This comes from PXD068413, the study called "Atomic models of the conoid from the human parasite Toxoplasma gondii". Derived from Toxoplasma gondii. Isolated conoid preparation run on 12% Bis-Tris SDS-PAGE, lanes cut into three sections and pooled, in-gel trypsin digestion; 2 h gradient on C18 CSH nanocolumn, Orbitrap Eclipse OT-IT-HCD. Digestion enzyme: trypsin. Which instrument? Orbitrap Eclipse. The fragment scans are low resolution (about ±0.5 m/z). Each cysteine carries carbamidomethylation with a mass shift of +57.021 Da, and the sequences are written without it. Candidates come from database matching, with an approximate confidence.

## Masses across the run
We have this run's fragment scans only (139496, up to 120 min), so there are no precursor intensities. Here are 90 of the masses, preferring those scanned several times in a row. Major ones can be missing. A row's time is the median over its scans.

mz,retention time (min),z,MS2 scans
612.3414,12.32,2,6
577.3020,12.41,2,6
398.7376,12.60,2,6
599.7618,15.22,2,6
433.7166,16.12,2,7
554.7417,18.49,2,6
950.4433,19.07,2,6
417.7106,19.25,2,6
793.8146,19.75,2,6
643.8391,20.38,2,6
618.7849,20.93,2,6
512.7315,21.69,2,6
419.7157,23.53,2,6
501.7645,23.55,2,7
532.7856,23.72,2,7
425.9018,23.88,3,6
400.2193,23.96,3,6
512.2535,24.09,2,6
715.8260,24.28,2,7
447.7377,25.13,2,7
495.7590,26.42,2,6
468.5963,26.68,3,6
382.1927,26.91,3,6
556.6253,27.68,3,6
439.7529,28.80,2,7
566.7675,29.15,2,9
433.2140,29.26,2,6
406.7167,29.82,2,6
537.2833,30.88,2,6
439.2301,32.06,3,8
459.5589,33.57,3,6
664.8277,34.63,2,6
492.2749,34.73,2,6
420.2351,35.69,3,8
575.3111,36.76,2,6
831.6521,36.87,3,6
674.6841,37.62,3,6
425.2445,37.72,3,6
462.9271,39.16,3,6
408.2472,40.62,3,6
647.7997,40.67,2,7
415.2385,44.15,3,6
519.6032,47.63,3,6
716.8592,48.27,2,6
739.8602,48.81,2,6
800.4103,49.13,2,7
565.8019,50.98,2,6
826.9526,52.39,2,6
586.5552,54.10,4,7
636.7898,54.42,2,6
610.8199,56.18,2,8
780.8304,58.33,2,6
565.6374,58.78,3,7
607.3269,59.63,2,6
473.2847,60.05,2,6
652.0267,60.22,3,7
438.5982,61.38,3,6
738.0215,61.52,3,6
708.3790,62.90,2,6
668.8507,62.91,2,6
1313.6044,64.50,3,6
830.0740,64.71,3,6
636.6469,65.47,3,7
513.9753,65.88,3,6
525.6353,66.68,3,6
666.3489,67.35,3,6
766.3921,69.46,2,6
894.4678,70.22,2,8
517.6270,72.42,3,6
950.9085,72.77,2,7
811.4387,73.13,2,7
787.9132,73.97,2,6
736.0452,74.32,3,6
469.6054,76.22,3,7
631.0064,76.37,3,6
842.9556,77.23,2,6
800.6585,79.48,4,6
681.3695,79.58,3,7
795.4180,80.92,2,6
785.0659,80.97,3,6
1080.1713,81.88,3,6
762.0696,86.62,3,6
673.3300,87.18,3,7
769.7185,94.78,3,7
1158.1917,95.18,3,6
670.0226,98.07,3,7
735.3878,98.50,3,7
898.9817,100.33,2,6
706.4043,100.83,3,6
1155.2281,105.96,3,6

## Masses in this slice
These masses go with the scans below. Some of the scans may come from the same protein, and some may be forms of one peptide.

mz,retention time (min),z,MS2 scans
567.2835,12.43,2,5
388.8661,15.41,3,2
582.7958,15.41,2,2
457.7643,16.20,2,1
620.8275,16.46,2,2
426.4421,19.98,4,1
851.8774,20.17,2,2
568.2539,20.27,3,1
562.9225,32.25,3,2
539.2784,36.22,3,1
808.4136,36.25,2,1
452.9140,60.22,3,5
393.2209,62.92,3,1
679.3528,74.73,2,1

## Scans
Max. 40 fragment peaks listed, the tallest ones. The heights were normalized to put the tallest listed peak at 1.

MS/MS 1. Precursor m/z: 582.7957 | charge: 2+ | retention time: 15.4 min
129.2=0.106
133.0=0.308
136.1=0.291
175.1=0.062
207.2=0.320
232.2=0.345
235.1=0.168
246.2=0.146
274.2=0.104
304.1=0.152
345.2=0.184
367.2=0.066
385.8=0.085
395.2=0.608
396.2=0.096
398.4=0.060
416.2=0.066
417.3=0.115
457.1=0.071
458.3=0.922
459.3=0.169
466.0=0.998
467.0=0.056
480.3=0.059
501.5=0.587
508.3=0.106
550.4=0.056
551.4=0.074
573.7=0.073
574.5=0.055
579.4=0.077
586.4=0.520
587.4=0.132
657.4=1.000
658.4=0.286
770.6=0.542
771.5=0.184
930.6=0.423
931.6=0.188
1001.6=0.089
Match: YACLAKPEGR
Assignment confidence: 99%
Assigned peaks: 657.4 y6, 466.0 y8^2+, 458.3 y4, 395.2 b3, 501.5 y9^2+, 770.6 y7, 586.4 y5, 930.6 y8, 232.2 y2, 207.2 a2, 658.4 y6 isotope, 931.6 y8 isotope, 771.5 y7 isotope, 459.3 y4 isotope, 235.1 b2, 587.4 y5 isotope, 508.3 b4, 396.2 b3 isotope, 1001.6 y9, 385.8 y7^2+, 579.4 b5, 551.4 a5, 367.2 a3, 175.1 y1, 480.3 a4

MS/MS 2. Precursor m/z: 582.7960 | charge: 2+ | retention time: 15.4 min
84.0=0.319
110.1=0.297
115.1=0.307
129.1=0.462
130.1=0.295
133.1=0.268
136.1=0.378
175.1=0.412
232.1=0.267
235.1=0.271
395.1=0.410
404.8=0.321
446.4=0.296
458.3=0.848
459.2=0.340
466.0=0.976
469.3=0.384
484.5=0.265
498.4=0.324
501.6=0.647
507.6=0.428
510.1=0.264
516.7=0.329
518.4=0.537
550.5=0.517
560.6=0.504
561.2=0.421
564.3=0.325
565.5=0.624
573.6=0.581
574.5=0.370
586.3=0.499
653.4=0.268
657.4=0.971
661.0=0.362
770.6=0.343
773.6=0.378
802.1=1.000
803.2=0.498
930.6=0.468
The same precursor as scan 1 and at about the same time. Shared peaks include that scan's y2, y4, y5, y6, y7, y8, y8^2+ and y9^2+.
Match: YACLAKPEGR
Assignment confidence: 99%
Assigned peaks: 466.0 y8^2+, 657.4 y6, 458.3 y4, 501.6 y9^2+, 573.6 precursor-H2O^2+, 586.3 y5, 930.6 y8, 175.1 y1, 395.1 b3, 770.6 y7, 459.2 y4 isotope, 235.1 b2, 232.1 y2

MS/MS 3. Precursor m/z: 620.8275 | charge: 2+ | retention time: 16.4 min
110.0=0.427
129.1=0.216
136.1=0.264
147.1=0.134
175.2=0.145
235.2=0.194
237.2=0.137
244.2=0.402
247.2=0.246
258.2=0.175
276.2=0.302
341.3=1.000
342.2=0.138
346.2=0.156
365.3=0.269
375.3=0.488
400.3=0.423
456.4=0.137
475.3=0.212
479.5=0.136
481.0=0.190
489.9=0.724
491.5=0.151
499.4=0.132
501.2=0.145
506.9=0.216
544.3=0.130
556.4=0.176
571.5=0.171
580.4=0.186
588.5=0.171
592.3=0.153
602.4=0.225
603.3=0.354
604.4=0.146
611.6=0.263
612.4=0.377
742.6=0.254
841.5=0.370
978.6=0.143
Match: VYHVTYHPPK
Assignment confidence: 99%
Assigned peaks: 341.3 y3, 489.9 y8^2+, 110.0 immonium H, 400.3 b3, 244.2 y2, 841.5 y7, 136.1 immonium Y, 742.6 y6, 129.1 y1-H2O, 235.2 a2, 481.0 y8-H2O^2+, 571.5 y9^2+, 978.6 y8, 147.1 y1, 499.4 b4

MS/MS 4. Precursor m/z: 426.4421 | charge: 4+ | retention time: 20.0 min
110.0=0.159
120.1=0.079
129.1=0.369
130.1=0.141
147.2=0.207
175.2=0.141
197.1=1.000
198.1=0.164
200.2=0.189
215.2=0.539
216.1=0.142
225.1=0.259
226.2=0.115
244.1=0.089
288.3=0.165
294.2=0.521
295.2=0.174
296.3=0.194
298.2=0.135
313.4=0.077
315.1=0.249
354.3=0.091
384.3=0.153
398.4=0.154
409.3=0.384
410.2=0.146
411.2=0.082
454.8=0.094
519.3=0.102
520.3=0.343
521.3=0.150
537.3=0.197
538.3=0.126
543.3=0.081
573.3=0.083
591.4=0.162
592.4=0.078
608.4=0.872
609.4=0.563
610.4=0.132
Match: SHCLCHLSTGDM[Oxidation]LR
Assignment confidence: 90%
Assigned peaks: 197.1 a2, 225.1 b2, 288.3 y2, 110.0 immonium H, 398.4 y7^2+ or b6^2+, 175.2 y1, 454.8 b7^2+ or y8^2+

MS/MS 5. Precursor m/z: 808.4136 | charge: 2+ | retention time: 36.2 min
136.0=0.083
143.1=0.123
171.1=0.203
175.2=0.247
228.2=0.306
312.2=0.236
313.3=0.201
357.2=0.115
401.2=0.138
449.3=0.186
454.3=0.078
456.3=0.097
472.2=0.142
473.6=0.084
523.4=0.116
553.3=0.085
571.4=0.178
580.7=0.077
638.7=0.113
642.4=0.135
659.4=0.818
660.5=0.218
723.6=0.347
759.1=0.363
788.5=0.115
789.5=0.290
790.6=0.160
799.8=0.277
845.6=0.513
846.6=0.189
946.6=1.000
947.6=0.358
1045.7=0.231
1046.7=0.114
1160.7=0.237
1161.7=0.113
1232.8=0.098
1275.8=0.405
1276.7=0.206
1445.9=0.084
Match: VAGLDDVTGEPLHHR
Assignment confidence: 99%
Assigned peaks: 946.6 y8, 659.4 y5, 845.6 y7, 1275.8 y11, 759.1 y14^2+, 947.6 y8 isotope, 723.6 y13^2+, 228.2 b3, 799.8 precursor-H2O^2+, 175.2 y1, 1160.7 y10, 312.2 y2, 1045.7 y9, 660.5 y5 isotope, 1276.7 y11 isotope, 171.1 b2, 846.6 y7 isotope, 449.3 y3, 571.4 b6, 642.4 y5-NH3 or a7, 143.1 a2, 523.4 y9^2+, 788.5 y6, 1046.7 y9 isotope, 1161.7 y10 isotope, 638.7 y11^2+, 456.3 b5, 553.3 b6-H2O, 1445.9 y13, 580.7 y10^2+

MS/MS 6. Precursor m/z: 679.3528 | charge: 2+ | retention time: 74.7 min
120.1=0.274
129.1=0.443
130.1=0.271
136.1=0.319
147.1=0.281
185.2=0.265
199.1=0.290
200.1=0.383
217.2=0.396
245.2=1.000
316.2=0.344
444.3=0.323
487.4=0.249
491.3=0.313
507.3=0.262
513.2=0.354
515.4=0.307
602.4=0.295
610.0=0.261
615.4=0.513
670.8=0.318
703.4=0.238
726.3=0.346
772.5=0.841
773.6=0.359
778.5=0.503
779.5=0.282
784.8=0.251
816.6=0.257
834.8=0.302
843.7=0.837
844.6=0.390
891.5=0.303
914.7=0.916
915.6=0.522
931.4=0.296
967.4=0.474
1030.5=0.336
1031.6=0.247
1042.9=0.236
Match: N[Deamidated]EAQAAGLDNLLK
Assignment confidence: 99%
Assigned peaks: 245.2 b2, 914.7 y9, 772.5 y7, 843.7 y8, 915.6 y9 isotope, 217.2 a2, 844.6 y8 isotope, 773.6 y7 isotope, 316.2 b3, 444.3 b4, 670.8 precursor-H2O^2+, 602.4 y5, 147.1 y1, 487.4 y4

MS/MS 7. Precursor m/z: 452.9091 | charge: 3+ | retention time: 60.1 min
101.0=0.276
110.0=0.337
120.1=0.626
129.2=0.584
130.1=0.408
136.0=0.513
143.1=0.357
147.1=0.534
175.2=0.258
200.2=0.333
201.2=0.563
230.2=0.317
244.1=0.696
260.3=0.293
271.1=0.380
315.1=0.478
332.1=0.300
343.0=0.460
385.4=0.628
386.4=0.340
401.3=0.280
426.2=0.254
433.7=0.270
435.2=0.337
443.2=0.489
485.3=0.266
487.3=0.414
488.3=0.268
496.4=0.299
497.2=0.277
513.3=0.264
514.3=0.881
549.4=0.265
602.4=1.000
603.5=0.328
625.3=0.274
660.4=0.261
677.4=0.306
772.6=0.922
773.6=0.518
Against scan 6, the neutral mass is about 0.99 Da lighter. Shared peaks include scan 6's y1, y4, y5 and y7.
Match: NEAQAAGLDNLLK
Assignment confidence: 99%
Assigned peaks: 602.4 y5, 772.6 y7, 514.3 b5, 244.1 b2, 129.2 y1-H2O, 147.1 y1, 773.6 y7 isotope, 443.2 b4, 315.1 b3, 487.3 y4, 603.5 y5 isotope, 260.3 y2, 497.2 b5-NH3, 549.4 b11^2+, 426.2 b4-NH3

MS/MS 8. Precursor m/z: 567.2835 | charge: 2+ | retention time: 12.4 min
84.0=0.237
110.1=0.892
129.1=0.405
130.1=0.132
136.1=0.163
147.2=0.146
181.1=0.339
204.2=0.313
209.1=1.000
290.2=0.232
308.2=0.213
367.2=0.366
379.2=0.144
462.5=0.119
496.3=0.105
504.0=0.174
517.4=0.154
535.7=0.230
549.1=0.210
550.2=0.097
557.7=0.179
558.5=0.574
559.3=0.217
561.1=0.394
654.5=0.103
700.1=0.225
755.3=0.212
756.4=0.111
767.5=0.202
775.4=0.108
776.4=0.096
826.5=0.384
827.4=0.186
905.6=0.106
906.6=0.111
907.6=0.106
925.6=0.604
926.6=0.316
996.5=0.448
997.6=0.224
Match: HAVATGTEYGK
Assignment confidence: 99%
Assigned peaks: 209.1 b2, 925.6 y9, 558.5 precursor-H2O^2+, 996.5 y10, 129.1 y1-H2O, 826.5 y8, 367.2 y3, 181.1 a2, 926.6 y9 isotope, 204.2 y2, 290.2 b3-H2O, 997.6 y10 isotope, 308.2 b3, 755.3 y7, 767.5 b8, 827.4 y8 isotope, 136.1 immonium Y, 147.2 y1, 379.2 b4, 756.4 y7 isotope, 496.3 y4

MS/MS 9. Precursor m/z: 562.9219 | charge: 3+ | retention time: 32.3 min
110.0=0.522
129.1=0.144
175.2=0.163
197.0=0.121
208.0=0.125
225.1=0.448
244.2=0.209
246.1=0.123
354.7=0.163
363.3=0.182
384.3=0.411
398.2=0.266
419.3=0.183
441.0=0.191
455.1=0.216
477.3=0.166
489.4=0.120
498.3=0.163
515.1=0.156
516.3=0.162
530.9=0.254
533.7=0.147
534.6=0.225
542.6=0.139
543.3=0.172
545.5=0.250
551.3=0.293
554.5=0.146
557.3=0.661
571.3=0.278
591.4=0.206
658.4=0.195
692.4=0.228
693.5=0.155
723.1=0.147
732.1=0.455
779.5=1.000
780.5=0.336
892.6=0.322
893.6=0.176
Match: SHCLCHLSTGDMLR
Assignment confidence: 99%
Assigned peaks: 779.5 y7, 557.3 precursor-H2O^3+, 110.0 immonium H, 732.1 y12^2+, 225.1 b2, 780.5 y7 isotope, 892.6 y8, 398.2 b6^2+, 692.4 y6, 455.1 b7^2+, 591.4 y5, 658.4 b5, 419.3 y3, 893.6 y8 isotope, 498.3 b4 or b8^2+, 175.2 y1, 516.3 y4-H2O, 489.4 b8-H2O^2+

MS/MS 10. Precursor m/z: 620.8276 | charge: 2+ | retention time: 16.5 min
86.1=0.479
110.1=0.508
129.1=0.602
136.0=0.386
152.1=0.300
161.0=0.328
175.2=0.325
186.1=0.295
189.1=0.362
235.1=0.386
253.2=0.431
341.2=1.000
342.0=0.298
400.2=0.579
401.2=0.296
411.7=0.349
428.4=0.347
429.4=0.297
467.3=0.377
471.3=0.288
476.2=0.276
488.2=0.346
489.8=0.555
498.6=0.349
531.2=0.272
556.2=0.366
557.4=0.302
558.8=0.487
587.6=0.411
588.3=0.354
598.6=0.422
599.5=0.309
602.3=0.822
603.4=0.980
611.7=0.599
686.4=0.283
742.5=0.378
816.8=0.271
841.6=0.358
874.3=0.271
The same precursor as scan 3 and at about the same time. Recurring here: that scan's b3, y3, y6, y7 and y8^2+.
Match: VYHVTYHPPK
Assignment confidence: 90%
Assigned peaks: 341.2 y3, 129.1 y1-H2O, 611.7 precursor-H2O^2+, 400.2 b3, 489.8 y8^2+, 110.1 immonium H, 136.0 immonium Y, 235.1 a2, 742.5 y6, 841.6 y7, 471.3 a4

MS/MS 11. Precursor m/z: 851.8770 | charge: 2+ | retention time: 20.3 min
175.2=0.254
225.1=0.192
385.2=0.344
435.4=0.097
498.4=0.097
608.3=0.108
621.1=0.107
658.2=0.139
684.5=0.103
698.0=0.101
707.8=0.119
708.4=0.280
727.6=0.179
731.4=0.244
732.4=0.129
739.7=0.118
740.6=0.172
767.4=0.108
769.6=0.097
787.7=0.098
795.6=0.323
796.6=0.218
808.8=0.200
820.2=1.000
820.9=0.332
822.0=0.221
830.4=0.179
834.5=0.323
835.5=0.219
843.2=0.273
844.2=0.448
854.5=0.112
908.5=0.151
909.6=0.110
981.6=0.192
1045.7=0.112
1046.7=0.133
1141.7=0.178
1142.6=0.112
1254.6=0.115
Against scan 9, the neutral mass is about 16.00 Da heavier. Recurring here: that scan's b2, b5 and y1. Moved by the same mass: that scan's y3 to 435.4, y6 to 708.4, y7 to 795.6.
Match: SHCLCHLSTGDM[Oxidation]LR
Assignment confidence: 99%
Assigned peaks: 385.2 b3, 795.6 y7, 708.4 y6, 843.2 precursor-H2O^2+, 175.2 y1, 808.8 y13^2+, 225.1 b2, 908.5 y8 or b7, 658.2 b5, 1045.7 y9, 767.4 a6, 435.4 y3, 498.4 b4

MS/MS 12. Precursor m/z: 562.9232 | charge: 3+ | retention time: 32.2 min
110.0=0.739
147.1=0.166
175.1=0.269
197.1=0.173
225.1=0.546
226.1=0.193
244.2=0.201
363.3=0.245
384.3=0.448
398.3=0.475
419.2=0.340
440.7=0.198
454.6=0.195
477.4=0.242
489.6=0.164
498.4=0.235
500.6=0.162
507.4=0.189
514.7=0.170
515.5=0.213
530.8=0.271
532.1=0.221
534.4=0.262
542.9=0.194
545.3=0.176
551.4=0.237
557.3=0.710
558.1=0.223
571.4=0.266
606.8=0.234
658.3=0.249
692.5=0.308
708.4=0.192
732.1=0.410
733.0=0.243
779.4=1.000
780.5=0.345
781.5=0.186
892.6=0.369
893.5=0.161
Same precursor as scan 9 and at about the same time. The peaks in common include scan 9's b5, b6^2+, y1, y3, y6, y7, y8 and y12^2+.
Match: SHCLCHLSTGDMLR
Assignment confidence: 99%
Assigned peaks: 779.4 y7, 110.0 immonium H, 557.3 precursor-H2O^3+, 225.1 b2, 398.3 b6^2+, 732.1 y12^2+, 892.6 y8, 780.5 y7 isotope, 419.2 y3, 692.5 y6, 175.1 y1, 534.4 y4, 658.3 b5, 498.4 b8^2+, 515.5 y9^2+, 197.1 a2, 893.5 y8 isotope

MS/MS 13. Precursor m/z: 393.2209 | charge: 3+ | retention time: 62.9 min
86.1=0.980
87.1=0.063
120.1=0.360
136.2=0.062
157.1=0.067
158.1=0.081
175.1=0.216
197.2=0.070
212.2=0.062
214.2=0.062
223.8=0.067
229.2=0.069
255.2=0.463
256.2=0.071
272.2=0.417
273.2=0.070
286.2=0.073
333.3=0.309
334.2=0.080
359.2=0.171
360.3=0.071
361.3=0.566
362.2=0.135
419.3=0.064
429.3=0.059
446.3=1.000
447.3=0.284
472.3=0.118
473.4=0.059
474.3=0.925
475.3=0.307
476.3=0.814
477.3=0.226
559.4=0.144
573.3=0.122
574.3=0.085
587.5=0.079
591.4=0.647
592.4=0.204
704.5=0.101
Match: RGFILDGFPR
Assignment confidence: 99%
Assigned peaks: 446.3 a4, 86.1 immonium L/I, 474.3 b4, 476.3 y4, 591.4 y5, 361.3 b3, 255.2 y2-NH3, 272.2 y2, 120.1 immonium F, 333.3 a3, 475.3 b4 isotope, 477.3 y4 isotope, 175.1 y1, 592.4 y5 isotope, 559.4 a5, 362.2 b3 isotope, 573.3 y5-H2O, 704.5 y6, 158.1 y1-NH3, 587.5 b5, 197.2 b2-NH3, 157.1 y1-H2O, 419.3 y3, 214.2 b2

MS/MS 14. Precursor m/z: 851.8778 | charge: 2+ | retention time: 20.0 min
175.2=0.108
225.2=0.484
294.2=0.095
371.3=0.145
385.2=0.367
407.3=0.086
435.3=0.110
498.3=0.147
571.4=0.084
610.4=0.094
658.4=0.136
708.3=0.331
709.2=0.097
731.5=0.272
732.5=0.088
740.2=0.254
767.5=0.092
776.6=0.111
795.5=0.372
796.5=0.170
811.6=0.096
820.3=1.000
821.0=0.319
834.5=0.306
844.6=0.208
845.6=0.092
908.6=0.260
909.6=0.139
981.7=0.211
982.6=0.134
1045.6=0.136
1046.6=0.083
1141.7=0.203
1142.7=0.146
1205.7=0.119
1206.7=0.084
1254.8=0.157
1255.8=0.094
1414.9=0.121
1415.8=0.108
Same precursor as scan 11 and at about the same time. Recurring here: scan 11's b2, b3, b4, b5, y1, y3, y7 and y9.
Match: SHCLCHLSTGDM[Oxidation]LR
Assignment confidence: 99%
Assigned peaks: 225.2 b2, 795.5 y7, 385.2 b3, 708.3 y6 or b12^2+, 908.6 y8, 740.2 y12^2+, 796.5 y7 isotope, 498.3 b4, 909.6 y8 isotope, 658.4 b5, 1045.6 y9, 1205.7 y10, 435.3 y3, 175.2 y1, 767.5 a6, 1206.7 y10 isotope, 1046.6 y9 isotope

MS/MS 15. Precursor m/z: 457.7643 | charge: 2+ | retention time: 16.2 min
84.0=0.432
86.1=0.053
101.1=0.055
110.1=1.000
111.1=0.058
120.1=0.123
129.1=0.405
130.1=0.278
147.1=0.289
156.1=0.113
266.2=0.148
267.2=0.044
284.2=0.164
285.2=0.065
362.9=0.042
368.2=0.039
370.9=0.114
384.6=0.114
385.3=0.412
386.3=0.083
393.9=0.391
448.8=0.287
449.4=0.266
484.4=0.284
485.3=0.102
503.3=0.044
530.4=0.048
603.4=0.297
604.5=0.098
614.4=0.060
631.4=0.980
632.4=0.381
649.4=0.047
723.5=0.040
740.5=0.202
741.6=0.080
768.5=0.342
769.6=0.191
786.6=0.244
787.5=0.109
Match: RLDVFHK
Assignment confidence: 95%
Assigned peaks: 110.1 immonium H, 631.4 b5, 385.3 b3, 129.1 a1, 632.4 b5 isotope, 768.5 b6, 603.4 a5, 147.1 y1, 448.8 precursor-H2O^2+, 484.4 b4, 740.5 a6 or y6-H2O, 769.6 b6 isotope, 284.2 y2, 266.2 y2-H2O, 120.1 immonium F, 370.9 y6-H2O^2+, 485.3 b4 isotope, 386.3 b3 isotope, 614.4 b5-NH3, 86.1 immonium L/I, 530.4 y4, 368.2 b3-NH3

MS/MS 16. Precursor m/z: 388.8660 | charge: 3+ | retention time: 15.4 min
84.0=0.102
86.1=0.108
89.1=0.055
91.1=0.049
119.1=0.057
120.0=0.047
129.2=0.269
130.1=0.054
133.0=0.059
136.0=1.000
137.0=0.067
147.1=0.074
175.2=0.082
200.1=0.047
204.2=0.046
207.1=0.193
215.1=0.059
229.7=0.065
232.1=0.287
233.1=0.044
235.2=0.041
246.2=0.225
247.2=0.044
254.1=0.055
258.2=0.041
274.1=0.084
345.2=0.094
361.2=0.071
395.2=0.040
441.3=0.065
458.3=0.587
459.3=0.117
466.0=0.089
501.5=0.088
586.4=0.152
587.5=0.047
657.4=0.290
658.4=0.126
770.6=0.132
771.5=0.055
Same neutral mass as scan 1, in a different charge state and at about the same time. The peaks in common include that scan's y1, y2, y4, y5, y6, y7, y8^2+ and y9^2+.
Match: YACLAKPEGR
Assignment confidence: 99%
Assigned peaks: 136.0 immonium Y, 458.3 y4, 657.4 y6, 232.1 y2, 207.1 a2, 586.4 y5, 770.6 y7, 658.4 y6 isotope, 459.3 y4 isotope, 86.1 immonium L/I, 345.2 b6-H2O^2+, 466.0 y8^2+, 501.5 y9^2+, 175.2 y1, 361.2 y3, 229.7 y4^2+, 441.3 y4-NH3, 215.1 y2-NH3, 771.5 y7 isotope, 587.5 y5 isotope, 235.2 b2, 395.2 b3

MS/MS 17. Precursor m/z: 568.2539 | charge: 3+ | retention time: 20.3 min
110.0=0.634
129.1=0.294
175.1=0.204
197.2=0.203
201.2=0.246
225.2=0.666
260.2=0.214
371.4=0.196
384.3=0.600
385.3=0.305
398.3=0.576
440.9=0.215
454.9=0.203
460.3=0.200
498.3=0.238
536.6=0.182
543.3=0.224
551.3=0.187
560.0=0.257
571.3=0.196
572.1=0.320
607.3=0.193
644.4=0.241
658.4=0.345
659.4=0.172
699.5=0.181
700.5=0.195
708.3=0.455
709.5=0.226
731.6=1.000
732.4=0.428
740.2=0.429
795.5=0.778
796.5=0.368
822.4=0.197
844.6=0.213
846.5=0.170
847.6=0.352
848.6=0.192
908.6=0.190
Same neutral mass as scan 11, at another charge and at about the same time. Shared peaks include that scan's b2, b5, y1 and y7.
Match: SHCLCHLSTGDM[Oxidation]LR
Assignment confidence: 99%
Assigned peaks: 795.5 y7, 225.2 b2, 110.0 immonium H, 398.3 y7^2+ or b6^2+, 708.3 b12^2+ or y6, 740.2 y12^2+, 796.5 y7 isotope, 658.4 b5, 498.3 b4 or b8^2+, 175.1 y1, 197.2 a2, 454.9 y8^2+ or b7^2+, 607.3 y5, 908.6 y8 or b7, 699.5 b12-H2O^2+, 659.4 b5 isotope

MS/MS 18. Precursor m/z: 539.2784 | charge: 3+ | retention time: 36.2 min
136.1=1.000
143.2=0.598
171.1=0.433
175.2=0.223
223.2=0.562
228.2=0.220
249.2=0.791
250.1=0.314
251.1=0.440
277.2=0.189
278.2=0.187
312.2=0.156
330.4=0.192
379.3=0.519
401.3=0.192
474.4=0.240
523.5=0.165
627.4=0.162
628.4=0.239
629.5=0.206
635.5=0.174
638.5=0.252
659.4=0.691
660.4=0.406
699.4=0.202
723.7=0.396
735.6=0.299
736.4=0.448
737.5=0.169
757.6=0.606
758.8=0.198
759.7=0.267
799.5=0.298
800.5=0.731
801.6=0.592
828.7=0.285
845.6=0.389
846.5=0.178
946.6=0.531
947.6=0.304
Same neutral mass as scan 5, at another charge and at about the same time. The peaks in common include scan 5's y1, y2, y5, y7, y8, y9^2+, y11^2+ and y13^2+.
Match: VAGLDDVTGEPLHHR
Assignment confidence: 99%
Assigned peaks: 659.4 y5, 143.2 a2, 946.6 y8, 171.1 b2, 723.7 y13^2+, 845.6 y7, 947.6 y8 isotope, 828.7 b9, 638.5 y11^2+, 175.2 y1, 228.2 b3, 330.4 y5^2+, 846.5 y7 isotope, 523.5 y9^2+, 312.2 y2

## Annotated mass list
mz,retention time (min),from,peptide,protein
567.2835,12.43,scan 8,HAVATGTEYGK,"Adenylate kinase, putative (A0A125YJX9)"
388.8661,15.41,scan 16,YACLAKPEGR,"Adenylate kinase, putative (A0A125YJX9)"
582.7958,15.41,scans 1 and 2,YACLAKPEGR,"Adenylate kinase, putative (A0A125YJX9)"
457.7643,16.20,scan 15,RLDVFHK,"Adenylate kinase, putative (A0A125YJX9)"
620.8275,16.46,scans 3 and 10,VYHVTYHPPK,"Adenylate kinase, putative (A0A125YJX9)"
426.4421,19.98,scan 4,SHCLCHLSTGDM[Oxidation]LR,"Adenylate kinase, putative (A0A125YJX9)"
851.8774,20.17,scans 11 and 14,SHCLCHLSTGDM[Oxidation]LR,"Adenylate kinase, putative (A0A125YJX9)"
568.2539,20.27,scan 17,SHCLCHLSTGDM[Oxidation]LR,"Adenylate kinase, putative (A0A125YJX9)"
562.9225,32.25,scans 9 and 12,SHCLCHLSTGDMLR,"Adenylate kinase, putative (A0A125YJX9)"
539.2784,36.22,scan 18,VAGLDDVTGEPLHHR,"Adenylate kinase, putative (A0A125YJX9)"
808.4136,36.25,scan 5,VAGLDDVTGEPLHHR,"Adenylate kinase, putative (A0A125YJX9)"
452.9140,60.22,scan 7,NEAQAAGLDNLLK,"Adenylate kinase, putative (A0A125YJX9)"
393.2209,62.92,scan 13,RGFILDGFPR,"Adenylate kinase, putative (A0A125YJX9)"
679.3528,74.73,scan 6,N[Deamidated]EAQAAGLDNLLK,"Adenylate kinase, putative (A0A125YJX9)"

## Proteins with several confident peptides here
- Scans 1, 2, 3, 4, 5, 6, 7, 8, 9, 10, 11, 12, 13, 14, 15, 16, 17 and 18: 8 peptides of Adenylate kinase, putative (TGME49_224900, A0A125YJX9). These scans cover residues 29-38, 59-83, 115-137, 172-196 and 207-213 of its 257 residues.